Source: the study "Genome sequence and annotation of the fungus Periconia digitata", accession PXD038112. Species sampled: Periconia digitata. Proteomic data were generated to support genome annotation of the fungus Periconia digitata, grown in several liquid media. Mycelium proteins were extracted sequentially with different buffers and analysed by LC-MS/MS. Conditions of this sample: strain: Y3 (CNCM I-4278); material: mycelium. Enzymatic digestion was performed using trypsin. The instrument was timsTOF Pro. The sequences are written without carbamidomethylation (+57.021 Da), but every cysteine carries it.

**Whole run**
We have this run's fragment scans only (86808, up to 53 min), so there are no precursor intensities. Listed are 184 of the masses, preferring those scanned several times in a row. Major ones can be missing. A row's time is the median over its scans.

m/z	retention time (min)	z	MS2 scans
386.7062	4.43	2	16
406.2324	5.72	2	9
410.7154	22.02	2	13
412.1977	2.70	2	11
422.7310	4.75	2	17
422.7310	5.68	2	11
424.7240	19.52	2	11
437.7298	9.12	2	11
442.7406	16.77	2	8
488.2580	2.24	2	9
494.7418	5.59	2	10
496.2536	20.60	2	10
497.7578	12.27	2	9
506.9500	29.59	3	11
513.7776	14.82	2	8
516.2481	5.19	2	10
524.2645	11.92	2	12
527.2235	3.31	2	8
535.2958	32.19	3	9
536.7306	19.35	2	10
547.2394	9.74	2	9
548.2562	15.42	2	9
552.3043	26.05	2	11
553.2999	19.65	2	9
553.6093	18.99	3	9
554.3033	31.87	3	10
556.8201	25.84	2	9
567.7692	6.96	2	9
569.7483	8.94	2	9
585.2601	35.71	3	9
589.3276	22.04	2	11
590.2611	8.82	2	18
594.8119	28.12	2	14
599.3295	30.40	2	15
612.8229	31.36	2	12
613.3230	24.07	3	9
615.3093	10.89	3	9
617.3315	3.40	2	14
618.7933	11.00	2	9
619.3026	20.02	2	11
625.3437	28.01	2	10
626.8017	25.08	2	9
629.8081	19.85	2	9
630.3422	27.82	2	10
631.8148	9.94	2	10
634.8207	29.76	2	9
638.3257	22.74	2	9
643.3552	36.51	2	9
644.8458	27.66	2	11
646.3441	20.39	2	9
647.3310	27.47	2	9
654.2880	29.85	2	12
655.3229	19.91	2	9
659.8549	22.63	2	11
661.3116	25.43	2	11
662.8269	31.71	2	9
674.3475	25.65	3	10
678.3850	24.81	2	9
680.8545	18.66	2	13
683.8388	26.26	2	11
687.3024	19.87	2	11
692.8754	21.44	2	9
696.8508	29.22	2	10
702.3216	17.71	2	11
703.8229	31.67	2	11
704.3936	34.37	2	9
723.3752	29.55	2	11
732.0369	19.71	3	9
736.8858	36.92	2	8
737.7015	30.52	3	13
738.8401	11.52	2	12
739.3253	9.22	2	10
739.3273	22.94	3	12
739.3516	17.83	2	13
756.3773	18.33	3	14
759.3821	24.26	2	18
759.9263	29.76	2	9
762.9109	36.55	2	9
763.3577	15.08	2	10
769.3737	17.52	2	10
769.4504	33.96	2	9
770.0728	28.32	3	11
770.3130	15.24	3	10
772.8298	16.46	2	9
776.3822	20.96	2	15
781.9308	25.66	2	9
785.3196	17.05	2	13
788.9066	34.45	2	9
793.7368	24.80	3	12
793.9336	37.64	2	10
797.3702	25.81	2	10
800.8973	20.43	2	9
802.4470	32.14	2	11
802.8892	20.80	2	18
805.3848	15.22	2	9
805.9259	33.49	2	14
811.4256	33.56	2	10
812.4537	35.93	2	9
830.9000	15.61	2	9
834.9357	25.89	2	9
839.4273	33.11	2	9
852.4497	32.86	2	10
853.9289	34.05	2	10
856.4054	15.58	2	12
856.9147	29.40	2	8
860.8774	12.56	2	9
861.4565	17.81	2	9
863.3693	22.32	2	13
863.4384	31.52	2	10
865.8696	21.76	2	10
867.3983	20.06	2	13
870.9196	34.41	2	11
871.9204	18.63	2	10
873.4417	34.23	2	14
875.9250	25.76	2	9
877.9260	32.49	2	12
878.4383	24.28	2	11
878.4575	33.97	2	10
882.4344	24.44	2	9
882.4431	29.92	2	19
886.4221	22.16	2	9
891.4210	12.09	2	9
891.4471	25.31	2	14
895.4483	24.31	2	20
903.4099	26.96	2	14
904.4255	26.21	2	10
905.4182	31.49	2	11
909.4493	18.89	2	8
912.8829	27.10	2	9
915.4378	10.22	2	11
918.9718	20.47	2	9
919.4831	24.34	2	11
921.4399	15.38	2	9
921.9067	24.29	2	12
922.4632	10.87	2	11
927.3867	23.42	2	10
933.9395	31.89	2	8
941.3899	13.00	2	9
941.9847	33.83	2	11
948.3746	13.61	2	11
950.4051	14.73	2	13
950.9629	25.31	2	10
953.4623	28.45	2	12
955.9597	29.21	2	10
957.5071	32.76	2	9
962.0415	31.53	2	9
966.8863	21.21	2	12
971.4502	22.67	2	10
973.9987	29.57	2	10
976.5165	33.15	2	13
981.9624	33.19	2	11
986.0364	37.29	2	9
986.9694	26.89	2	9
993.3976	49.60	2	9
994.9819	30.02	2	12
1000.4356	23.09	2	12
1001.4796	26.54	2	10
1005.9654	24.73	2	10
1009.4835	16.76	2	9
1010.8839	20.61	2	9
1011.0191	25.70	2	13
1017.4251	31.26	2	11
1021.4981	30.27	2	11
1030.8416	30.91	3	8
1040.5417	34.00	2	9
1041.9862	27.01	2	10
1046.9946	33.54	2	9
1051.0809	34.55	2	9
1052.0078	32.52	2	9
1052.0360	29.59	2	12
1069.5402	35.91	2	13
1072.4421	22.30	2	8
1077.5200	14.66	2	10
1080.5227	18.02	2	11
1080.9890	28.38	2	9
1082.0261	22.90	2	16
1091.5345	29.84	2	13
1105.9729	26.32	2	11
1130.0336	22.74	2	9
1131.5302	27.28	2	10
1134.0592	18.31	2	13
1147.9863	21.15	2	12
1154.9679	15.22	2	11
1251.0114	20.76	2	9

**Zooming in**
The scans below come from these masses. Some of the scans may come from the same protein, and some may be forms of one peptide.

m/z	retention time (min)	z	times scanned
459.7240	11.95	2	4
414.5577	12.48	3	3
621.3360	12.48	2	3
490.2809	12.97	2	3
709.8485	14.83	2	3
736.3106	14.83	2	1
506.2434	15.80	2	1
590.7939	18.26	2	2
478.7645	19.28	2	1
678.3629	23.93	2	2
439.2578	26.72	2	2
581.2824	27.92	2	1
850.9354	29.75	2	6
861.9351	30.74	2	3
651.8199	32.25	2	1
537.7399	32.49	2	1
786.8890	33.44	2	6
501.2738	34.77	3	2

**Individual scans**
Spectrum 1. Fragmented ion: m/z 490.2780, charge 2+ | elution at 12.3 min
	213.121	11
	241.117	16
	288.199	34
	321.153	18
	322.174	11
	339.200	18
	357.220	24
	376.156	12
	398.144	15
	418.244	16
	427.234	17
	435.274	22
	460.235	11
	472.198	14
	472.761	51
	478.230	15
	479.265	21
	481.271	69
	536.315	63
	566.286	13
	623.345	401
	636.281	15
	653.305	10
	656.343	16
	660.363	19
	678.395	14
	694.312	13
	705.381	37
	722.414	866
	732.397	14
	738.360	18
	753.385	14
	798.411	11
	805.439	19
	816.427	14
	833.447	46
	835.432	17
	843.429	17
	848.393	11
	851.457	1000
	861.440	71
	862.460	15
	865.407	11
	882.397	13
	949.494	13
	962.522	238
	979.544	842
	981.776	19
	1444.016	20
Marked peaks:
ion	m/z
y2	288.20
y3	435.27
y4	536.32
y5	623.35
y6	722.41
y7	851.46
b7	805.44
y3-NH3	418.24
y6-NH3	705.38
y7-H2O	833.45
b2-NH3	241.12
b3-H2O	339.20
p-H2O²⁺	481.27
p	979.54
Candidate: KEVSTFLR
Probability: 0.99

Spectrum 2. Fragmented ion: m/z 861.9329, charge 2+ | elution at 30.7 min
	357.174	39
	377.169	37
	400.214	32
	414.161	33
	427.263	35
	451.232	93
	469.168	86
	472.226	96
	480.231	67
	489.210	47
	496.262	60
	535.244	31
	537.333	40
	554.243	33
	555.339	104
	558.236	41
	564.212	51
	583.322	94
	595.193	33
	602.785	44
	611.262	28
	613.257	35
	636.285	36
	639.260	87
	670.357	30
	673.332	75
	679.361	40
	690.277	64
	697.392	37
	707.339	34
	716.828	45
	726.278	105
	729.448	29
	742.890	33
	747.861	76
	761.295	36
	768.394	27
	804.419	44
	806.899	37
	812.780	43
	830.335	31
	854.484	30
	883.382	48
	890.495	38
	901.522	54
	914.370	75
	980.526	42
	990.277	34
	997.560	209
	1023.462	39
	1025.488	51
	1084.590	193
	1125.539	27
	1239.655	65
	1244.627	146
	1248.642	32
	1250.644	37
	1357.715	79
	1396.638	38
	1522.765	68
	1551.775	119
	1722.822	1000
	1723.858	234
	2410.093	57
Marked peaks:
ion	m/z
y7	729.45
y10	997.56
y11	1084.59
y12	1244.63
y13	1357.72
y13²⁺	679.36
b5	639.26
y10-NH3	980.53
y13-H2O²⁺	670.36
a5	611.26
Candidate: MAYLCSPGNPTGTLLK
Probability: 0.90

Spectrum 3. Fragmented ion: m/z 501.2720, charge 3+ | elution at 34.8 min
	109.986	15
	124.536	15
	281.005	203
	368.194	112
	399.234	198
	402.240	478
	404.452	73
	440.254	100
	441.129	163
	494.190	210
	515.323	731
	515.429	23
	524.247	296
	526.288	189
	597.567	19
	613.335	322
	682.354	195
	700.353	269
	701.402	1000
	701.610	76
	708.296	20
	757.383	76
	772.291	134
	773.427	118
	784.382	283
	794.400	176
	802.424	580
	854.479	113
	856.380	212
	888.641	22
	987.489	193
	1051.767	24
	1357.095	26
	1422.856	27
Marked peaks:
ion	m/z
y3	402.24
y4	515.32
y5	701.40
b6	700.35
b8	987.49
b3-NH3	368.19
b6-H2O	682.35
b7-NH3	784.38
Candidate: LRDDLSTWLNLR
Probability: 0.90

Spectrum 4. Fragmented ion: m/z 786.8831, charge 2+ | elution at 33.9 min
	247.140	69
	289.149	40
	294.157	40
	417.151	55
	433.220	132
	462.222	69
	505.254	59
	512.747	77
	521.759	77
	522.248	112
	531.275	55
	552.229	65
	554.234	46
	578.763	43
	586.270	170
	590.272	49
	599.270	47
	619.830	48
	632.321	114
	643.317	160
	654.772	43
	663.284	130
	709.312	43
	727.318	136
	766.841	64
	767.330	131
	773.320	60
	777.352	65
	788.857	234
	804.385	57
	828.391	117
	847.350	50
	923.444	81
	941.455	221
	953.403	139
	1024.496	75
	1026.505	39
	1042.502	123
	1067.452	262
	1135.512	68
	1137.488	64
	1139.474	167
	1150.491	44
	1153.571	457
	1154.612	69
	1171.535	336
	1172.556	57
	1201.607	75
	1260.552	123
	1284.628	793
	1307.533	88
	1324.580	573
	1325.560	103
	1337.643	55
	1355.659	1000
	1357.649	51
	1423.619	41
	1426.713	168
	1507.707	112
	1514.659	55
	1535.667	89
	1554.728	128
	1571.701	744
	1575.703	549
Marked peaks:
ion	m/z
y3	289.15
y5	531.28
y6	632.32
b6	599.27
b7	727.32
b9	941.46
b10	1042.50
b11	1171.54
b12	1284.63
b13	1355.66
b14	1426.71
y13-NH3	1357.65
b7-H2O	709.31
b9-H2O	923.44
b10-H2O	1024.50
b13-H2O	1337.64
Candidate: TPAEEAQTLTELAAQ
Probability: 0.98

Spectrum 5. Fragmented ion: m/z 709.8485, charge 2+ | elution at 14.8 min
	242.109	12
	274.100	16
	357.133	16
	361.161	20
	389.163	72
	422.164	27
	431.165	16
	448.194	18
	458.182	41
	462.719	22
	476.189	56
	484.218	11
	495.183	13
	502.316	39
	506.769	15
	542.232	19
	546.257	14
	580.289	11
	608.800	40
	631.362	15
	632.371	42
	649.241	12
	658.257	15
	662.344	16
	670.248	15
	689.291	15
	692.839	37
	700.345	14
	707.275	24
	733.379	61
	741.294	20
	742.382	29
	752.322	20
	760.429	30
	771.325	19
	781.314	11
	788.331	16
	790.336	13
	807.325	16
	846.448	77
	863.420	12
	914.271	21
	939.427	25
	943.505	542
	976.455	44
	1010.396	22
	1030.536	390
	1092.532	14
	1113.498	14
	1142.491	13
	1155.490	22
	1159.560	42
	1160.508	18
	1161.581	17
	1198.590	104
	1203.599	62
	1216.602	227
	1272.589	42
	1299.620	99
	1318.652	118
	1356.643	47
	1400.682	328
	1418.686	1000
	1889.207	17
Marked peaks:
ion	m/z
y4	502.32
y5	631.36
y7	846.45
y8	943.51
y9	1030.54
y10	1159.56
y10²⁺	580.29
y11	1216.60
y11²⁺	608.80
b4	389.16
b5	476.19
b8	788.33
b12	1272.59
y6-NH3	742.38
y9-H2O²⁺	506.77
y11-H2O	1198.59
y12-H2O	1299.62
b3-H2O	242.11
b5-H2O	458.18
b8-NH3	771.33
b11-NH3	1142.49
p	1418.69
GES internal	274.10
Candidate: TTGESPSQEEIIK
Probability: 0.99

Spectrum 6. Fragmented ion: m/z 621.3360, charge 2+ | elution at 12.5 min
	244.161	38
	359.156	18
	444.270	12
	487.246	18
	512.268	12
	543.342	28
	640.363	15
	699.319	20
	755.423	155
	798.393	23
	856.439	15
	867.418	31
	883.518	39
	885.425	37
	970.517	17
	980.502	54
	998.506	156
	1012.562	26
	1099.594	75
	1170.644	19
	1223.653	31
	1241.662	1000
Marked peaks:
ion	m/z
y2	244.16
y4	444.27
y5	543.34
y7	755.42
y8	883.52
y9	1012.56
y10	1099.59
y11	1170.64
b4	359.16
b5	487.25
b7	699.32
b8	798.39
b9	885.43
b10	998.51
y6-H2O	640.36
b9-H2O	867.42
b10-H2O	980.50
a10	970.52
p	1241.66
PDVSI internal	512.27
Candidate: AASEKPDVSIPK
Probability: 0.99

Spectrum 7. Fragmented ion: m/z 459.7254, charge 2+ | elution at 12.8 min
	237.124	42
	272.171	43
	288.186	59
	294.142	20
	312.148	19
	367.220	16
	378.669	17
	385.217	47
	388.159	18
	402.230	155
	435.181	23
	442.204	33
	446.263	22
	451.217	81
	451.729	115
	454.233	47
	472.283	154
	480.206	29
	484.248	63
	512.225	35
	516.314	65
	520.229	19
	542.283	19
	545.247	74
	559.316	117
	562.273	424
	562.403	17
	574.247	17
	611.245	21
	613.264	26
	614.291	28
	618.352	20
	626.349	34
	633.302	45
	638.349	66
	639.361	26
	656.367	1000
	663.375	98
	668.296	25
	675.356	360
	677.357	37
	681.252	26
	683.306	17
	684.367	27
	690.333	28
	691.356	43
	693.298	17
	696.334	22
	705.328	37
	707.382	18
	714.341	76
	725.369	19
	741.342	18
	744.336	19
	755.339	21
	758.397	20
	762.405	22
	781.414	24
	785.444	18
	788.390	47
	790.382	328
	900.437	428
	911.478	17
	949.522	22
Marked peaks:
ion	m/z
y4	562.27
y5	675.36
y6	790.38
b6	744.34
y3-NH3	385.22
y4-NH3	545.25
p-NH3²⁺	451.22
Candidate: QDLCNLR
Probability: 0.70

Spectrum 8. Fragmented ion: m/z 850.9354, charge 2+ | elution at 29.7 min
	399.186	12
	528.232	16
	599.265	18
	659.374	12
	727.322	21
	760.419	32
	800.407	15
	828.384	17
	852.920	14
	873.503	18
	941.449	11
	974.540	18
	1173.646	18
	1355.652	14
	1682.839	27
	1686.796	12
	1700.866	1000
Relative to scan 4, the neutral mass is about 128.10 Da heavier. Recurring here: scan 4's b6, b7, b9 and b13. Moved by the same mass: scan 4's y5 to 659.37 (y6 here), y6 to 760.42 (y7 here).
Marked peaks:
ion	m/z
y6	659.37
y7	760.42
y8	873.50
y9	974.54
y11	1173.65
y15²⁺	800.41
b4	399.19
b5	528.23
b6	599.27
b7	727.32
b8	828.38
b9	941.45
b13	1355.65
p	1700.87
Candidate: TPAEEAQTLTELAAQK
Probability: 0.99

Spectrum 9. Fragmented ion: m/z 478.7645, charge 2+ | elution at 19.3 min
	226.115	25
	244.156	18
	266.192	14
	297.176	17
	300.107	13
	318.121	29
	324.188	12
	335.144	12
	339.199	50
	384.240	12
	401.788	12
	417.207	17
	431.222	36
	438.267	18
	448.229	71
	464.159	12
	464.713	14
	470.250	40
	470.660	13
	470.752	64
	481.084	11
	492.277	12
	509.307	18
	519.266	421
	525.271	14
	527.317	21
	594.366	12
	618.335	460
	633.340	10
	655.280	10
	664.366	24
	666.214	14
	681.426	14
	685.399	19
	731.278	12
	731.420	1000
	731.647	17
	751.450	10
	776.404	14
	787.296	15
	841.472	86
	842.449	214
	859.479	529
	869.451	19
Marked peaks:
ion	m/z
y2	335.14
y3	448.23
y4	519.27
y5	618.34
y6	731.42
y7	859.48
b2	226.12
b3	339.20
b4	438.27
b5	509.31
y2-NH3	318.12
y7-NH3	842.45
b5-NH3	492.28
p-NH3²⁺	470.25
Candidate: PQLVAICR
Probability: 0.99

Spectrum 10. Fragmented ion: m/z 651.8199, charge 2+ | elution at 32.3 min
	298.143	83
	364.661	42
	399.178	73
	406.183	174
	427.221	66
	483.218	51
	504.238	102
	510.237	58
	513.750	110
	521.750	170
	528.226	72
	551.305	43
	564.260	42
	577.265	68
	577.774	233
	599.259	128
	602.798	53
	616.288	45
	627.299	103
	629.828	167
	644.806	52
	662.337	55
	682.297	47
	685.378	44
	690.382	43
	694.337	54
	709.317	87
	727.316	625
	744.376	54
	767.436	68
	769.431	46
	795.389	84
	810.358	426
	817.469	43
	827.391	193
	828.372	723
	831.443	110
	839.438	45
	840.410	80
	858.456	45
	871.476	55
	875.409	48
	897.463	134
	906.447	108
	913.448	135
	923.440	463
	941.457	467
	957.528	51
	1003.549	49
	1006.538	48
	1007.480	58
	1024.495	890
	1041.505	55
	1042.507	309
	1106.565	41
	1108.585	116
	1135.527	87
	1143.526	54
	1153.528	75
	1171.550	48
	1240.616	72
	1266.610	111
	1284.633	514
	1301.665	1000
Compared with scan 4, this peptide measures about 270.13 Da lighter. The peaks in common include scan 4's b6, b7, b9, b10 and b11.
Marked peaks:
ion	m/z
b5	528.23
b6	599.26
b7	727.32
b8	828.37
b9	941.46
b10	1042.51
b11	1171.55
b7-H2O	709.32
b8-H2O	810.36
b9-H2O	923.44
b10-H2O	1024.50
b11-H2O	1153.53
Candidate: TPAEEAQTLTEL
Probability: 0.98

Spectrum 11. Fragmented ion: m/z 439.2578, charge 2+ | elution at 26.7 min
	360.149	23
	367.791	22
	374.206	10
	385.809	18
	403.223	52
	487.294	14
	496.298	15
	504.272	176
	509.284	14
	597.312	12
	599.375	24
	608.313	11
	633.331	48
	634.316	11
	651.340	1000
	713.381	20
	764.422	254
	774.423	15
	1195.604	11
Marked peaks:
ion	m/z
y3	403.22
y4	504.27
y5	651.34
y6	764.42
y5-H2O	633.33
y5-NH3	634.32
y6-NH3²⁺	374.21
Candidate: LLFTEVR
Probability: 0.99

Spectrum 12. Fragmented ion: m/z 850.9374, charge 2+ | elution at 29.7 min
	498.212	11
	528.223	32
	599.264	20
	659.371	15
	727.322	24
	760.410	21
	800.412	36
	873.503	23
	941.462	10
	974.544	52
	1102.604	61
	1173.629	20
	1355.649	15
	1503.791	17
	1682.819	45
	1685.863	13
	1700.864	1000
The same precursor as scan 8 and at about the same time. The peaks in common include that scan's b9, b13, y6, y7, y8, y9, y11 and y15²⁺.
Marked peaks:
ion	m/z
y6	659.37
y7	760.41
y8	873.50
y9	974.54
y10	1102.60
y11	1173.63
y15²⁺	800.41
b5	528.22
b6	599.26
b7	727.32
b9	941.46
b13	1355.65
p	1700.86
Candidate: TPAEEAQTLTELAAQK
Probability: 0.99

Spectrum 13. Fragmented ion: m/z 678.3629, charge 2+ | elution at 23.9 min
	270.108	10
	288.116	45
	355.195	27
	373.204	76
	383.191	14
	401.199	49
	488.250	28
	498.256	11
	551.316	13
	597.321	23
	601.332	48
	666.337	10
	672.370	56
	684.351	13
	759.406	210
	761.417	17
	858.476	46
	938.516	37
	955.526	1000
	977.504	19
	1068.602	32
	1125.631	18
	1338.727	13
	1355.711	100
Marked peaks:
ion	m/z
y4	488.25
y5	601.33
y6	672.37
y7	759.41
y8	858.48
y9	955.53
y10	1068.60
y11	1125.63
b3	288.12
b4	401.20
b5	498.26
b6	597.32
b7	684.35
b3-H2O	270.11
b4-H2O	383.19
b7-H2O	666.34
a4	373.20
p	1355.71
PVSA internal	355.20
Candidate: ETGLPVSAINAQR
Probability: 0.99

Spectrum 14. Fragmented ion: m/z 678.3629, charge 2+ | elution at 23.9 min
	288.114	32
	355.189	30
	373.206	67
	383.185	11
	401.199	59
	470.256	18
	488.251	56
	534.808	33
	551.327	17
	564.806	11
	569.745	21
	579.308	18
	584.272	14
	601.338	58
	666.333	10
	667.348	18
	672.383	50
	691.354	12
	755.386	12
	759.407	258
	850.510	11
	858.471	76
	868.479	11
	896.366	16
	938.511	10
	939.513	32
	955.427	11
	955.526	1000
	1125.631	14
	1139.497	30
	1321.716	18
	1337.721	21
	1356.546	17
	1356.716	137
Same precursor as scan 13 and at about the same time. Recurring here: scan 13's b4, y4, y5, y6, y7, y8, y9 and y11.
Marked peaks:
ion	m/z
y4	488.25
y5	601.34
y6	672.38
y7	759.41
y8	858.47
y9	955.53
y10²⁺	534.81
y11	1125.63
b3	288.11
b4	401.20
b8	755.39
b9	868.48
y9-NH3	938.51
b4-H2O	383.19
b6-H2O	579.31
b7-H2O	666.33
a4	373.21
Candidate: ETGLPVSAINAQR
Probability: 0.99

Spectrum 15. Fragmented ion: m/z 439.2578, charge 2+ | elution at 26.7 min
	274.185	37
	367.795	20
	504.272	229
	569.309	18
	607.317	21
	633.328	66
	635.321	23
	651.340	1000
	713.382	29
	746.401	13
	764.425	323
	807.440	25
Same precursor as scan 11 and at about the same time. Recurring here: scan 11's y4, y5 and y6.
Marked peaks:
ion	m/z
y2	274.19
y4	504.27
y5	651.34
y6	764.43
y5-H2O	633.33
Candidate: LLFTEVR
Probability: 0.99

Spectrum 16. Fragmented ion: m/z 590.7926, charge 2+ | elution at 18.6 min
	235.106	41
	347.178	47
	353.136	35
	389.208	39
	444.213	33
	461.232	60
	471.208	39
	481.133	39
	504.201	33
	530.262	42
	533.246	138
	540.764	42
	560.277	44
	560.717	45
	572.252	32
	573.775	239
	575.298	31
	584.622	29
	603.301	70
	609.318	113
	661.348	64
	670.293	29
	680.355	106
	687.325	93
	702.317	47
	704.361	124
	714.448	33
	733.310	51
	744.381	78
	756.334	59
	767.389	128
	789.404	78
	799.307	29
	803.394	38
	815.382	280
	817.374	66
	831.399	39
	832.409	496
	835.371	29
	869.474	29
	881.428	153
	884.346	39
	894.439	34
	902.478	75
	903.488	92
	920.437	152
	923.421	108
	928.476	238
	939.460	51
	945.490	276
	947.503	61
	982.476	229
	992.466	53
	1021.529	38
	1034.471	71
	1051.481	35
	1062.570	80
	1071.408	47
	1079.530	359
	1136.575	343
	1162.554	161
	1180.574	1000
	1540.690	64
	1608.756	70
Marked peaks:
ion	m/z
y5	609.32
y6	680.36
y7	767.39
y8	881.43
y9	982.48
y10	1079.53
b10	1034.47
p	1180.57
Candidate: TPTNSAFDLSK
Probability: 0.98

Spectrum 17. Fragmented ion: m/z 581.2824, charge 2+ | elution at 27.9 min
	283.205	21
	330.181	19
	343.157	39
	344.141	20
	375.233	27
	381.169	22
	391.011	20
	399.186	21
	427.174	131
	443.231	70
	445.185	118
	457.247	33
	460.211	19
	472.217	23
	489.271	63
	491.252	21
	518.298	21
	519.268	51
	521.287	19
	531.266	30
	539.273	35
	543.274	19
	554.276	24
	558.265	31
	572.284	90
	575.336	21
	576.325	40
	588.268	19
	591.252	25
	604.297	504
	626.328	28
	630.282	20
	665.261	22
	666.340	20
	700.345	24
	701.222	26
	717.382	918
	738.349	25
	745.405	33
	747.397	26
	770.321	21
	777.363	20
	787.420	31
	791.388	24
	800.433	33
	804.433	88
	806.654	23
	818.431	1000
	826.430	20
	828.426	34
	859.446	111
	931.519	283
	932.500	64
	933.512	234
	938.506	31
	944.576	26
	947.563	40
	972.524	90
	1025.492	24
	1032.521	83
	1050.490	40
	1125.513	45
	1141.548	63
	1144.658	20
Marked peaks:
ion	m/z
y3	375.23
y4	489.27
y5	604.30
y6	717.38
y7	818.43
y8	931.52
b3	344.14
b4	445.19
b5	558.27
y6-NH3	700.35
y7-H2O	800.43
y8-H2O²⁺	457.25
b4-H2O	427.17
b7-NH3	770.32
p-H2O²⁺	572.28
LDN internal	343.16
Candidate: DDLTLDNLSR
Probability: 0.99

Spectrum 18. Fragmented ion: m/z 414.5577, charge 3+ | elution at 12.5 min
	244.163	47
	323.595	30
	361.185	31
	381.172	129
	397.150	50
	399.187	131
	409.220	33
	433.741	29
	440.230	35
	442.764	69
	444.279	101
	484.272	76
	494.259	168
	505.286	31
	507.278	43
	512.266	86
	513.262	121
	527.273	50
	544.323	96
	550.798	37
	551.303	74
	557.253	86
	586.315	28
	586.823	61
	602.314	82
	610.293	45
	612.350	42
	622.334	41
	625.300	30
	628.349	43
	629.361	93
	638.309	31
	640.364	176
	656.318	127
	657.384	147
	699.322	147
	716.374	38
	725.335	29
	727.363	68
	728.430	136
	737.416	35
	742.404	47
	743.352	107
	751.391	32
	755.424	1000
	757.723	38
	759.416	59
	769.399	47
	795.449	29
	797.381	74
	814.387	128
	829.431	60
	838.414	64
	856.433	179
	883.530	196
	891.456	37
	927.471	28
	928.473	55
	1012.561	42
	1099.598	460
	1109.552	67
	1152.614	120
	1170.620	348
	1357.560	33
Same neutral mass as scan 6, in a different charge state and at about the same time. The peaks in common include that scan's b7, y2, y4, y7, y8, y9, y10 and y11.
Marked peaks:
ion	m/z
y2	244.16
y4	444.28
y7	755.42
y8	883.53
y9	1012.56
y10	1099.60
y11	1170.62
b7	699.32
y6-H2O	640.36
y7-H2O	737.42
y11-H2O	1152.61
PDVS internal	399.19
PDVSI internal	512.27
Candidate: AASEKPDVSIPK
Probability: 0.99

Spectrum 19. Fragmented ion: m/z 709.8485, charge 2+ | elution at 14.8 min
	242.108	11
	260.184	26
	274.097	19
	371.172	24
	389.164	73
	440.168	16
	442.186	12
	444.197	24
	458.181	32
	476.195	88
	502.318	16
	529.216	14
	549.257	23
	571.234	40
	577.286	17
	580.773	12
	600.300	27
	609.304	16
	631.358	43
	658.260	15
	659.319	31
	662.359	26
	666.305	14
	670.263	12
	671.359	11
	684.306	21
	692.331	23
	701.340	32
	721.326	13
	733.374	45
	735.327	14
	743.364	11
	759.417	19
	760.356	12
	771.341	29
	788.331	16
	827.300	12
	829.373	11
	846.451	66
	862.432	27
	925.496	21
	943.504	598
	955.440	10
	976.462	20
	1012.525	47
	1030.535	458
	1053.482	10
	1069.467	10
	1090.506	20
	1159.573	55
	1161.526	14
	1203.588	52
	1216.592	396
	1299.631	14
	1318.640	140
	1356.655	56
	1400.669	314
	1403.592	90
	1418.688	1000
The same precursor as scan 5 and at about the same time. Recurring here: that scan's b8, y4, y5, y7, y8, y9, y10 and y11.
Marked peaks:
ion	m/z
y4	502.32
y5	631.36
y6	759.42
y7	846.45
y8	943.50
y9	1030.54
y10	1159.57
y11	1216.59
y12²⁺	659.32
b4	389.16
b5	476.20
b8	788.33
y8-H2O	925.50
y9-H2O	1012.53
y12-H2O	1299.63
b3-H2O	242.11
b5-H2O	458.18
p-NH3²⁺	701.34
p	1418.69
PSQE internal	442.19
PSQEE internal	571.23
Candidate: TTGESPSQEEIIK
Probability: 0.99

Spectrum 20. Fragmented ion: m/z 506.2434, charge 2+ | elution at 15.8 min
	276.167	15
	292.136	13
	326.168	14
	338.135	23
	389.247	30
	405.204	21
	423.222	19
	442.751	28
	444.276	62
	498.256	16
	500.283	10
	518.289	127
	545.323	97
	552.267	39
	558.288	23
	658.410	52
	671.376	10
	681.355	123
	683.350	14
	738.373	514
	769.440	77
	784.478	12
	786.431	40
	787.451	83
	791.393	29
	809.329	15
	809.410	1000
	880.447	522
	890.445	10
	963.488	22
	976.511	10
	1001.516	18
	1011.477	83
Marked peaks:
ion	m/z
y2	276.17
y3	389.25
y4	518.29
y5	681.36
y6	738.37
y7	809.41
y7²⁺	405.20
y8	880.45
y4-H2O	500.28
y7-H2O	791.39
Candidate: MAAGYELTR
Probability: 0.99

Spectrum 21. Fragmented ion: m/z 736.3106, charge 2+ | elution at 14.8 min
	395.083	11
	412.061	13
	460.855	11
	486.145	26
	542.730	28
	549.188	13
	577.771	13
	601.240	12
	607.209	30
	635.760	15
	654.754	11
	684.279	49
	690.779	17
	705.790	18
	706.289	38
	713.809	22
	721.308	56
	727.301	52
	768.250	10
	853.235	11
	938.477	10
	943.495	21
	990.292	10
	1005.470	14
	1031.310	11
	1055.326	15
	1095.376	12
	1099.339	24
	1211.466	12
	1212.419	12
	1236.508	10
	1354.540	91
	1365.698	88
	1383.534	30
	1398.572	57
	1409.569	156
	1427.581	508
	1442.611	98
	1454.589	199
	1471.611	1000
Marked peaks:
ion	m/z
y5	684.28
b10	1099.34
b11	1212.42
p-H2O²⁺	727.30
p	1471.61
Candidate: TTGESPSQEEIIK, carrying an iron(III) ion in place of three protons (+52.911 Da) at an undetermined site
Probability: 0.40

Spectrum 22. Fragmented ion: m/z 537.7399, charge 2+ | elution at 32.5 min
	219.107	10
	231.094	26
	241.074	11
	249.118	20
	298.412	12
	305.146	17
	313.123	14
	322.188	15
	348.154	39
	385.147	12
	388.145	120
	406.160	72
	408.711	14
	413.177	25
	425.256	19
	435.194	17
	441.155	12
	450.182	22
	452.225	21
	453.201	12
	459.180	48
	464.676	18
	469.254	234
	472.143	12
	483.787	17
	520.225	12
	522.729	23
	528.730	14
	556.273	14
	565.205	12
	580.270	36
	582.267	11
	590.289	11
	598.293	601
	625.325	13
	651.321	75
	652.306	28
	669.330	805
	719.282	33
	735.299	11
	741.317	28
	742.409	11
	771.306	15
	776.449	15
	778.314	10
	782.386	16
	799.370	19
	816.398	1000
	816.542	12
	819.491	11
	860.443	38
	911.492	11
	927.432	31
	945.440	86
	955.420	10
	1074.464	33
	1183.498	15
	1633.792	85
Marked peaks:
ion	m/z
y2	322.19
y3	469.25
y4	598.29
y5	669.33
y6	816.40
y6²⁺	408.71
y7	945.44
b3	406.16
y3-NH3	452.23
y5-H2O	651.32
y5-NH3	652.31
y6-NH3	799.37
y7-H2O	927.43
b3-H2O	388.15
b4-H2O	459.18
b6-H2O	735.30
a2	231.09
p-H2O²⁺	528.73
EFA internal	348.15
Candidate: EEFAEFFR
Probability: 0.99

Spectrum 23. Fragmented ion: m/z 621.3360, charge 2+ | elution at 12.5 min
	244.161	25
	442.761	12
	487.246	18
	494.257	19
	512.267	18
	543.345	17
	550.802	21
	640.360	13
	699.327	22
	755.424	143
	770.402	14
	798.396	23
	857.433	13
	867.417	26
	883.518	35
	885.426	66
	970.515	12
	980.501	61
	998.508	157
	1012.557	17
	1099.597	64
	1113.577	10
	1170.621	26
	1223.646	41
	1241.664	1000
The same precursor as scan 6 and at about the same time. Shared peaks include that scan's b10, y2, y5, y7, y8, y9, y10 and y11.
Marked peaks:
ion	m/z
y2	244.16
y5	543.35
y7	755.42
y8	883.52
y9	1012.56
y10	1099.60
y11	1170.62
b5	487.25
b7	699.33
b8	798.40
b9	885.43
b10	998.51
y6-H2O	640.36
b9-H2O	867.42
b10-H2O	980.50
a8	770.40
a9	857.43
a10	970.52
p	1241.66
PDVSI internal	512.27
Candidate: AASEKPDVSIPK
Probability: 0.99

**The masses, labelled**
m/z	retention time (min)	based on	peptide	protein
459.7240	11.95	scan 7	QDLCNLR (uncertain)	histidinol-phosphate transaminase (A0A9W4U6T6), if the peptide is right
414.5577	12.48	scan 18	AASEKPDVSIPK	Letm1 RBD domain-containing protein (A0A9W4U4E5)
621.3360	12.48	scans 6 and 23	AASEKPDVSIPK	Letm1 RBD domain-containing protein (A0A9W4U4E5)
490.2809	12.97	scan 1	KEVSTFLR	Letm1 RBD domain-containing protein (A0A9W4U4E5)
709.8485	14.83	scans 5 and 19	TTGESPSQEEIIK	Letm1 RBD domain-containing protein (A0A9W4U4E5)
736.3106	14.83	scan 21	TTGESPSQEEIIK with an iron(III) ion in place of three protons (+52.911 Da); the site is not settled (only a guess)	Letm1 RBD domain-containing protein (A0A9W4U4E5), if the peptide is right
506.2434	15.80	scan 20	MAAGYELTR	Letm1 RBD domain-containing protein (A0A9W4U4E5)
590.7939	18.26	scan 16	TPTNSAFDLSK	histidinol-phosphate transaminase (A0A9W4U6T6)
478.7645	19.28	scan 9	PQLVAICR	Letm1 RBD domain-containing protein (A0A9W4U4E5)
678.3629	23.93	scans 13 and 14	ETGLPVSAINAQR	Letm1 RBD domain-containing protein (A0A9W4U4E5)
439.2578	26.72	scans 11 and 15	LLFTEVR	Letm1 RBD domain-containing protein (A0A9W4U4E5)
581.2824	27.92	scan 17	DDLTLDNLSR	Letm1 RBD domain-containing protein (A0A9W4U4E5)
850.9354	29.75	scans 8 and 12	TPAEEAQTLTELAAQK	Letm1 RBD domain-containing protein (A0A9W4U4E5)
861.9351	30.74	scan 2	MAYLCSPGNPTGTLLK	histidinol-phosphate transaminase (A0A9W4U6T6)
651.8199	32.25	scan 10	TPAEEAQTLTEL	Letm1 RBD domain-containing protein (A0A9W4U4E5)
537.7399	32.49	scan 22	EEFAEFFR	Letm1 RBD domain-containing protein (A0A9W4U4E5)
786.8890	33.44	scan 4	TPAEEAQTLTELAAQ	Letm1 RBD domain-containing protein (A0A9W4U4E5)
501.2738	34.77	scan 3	LRDDLSTWLNLR	Letm1 RBD domain-containing protein (A0A9W4U4E5)

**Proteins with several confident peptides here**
- Scans 1, 3, 4, 5, 6, 8, 9, 10, 11, 12, 13, 14, 15, 17, 18, 19, 20, 22 and 23: 13 peptides of Letm1 RBD domain-containing protein (PDIGIT_LOCUS2231, A0A9W4U4E5). These scans cover residues 83-94, 103-118, 156-162, 171-179, 244-251, 256-276, 280-292, 299-316 and 379-390 of its 545 residues. Scan 21 may belong here too.
- Scans 2 and 16: 2 peptides of histidinol-phosphate transaminase (PDIGIT_LOCUS3532, A0A9W4U6T6). These scans cover residues 2-12 and 189-204 of its 438 residues. Scan 7 may belong here too.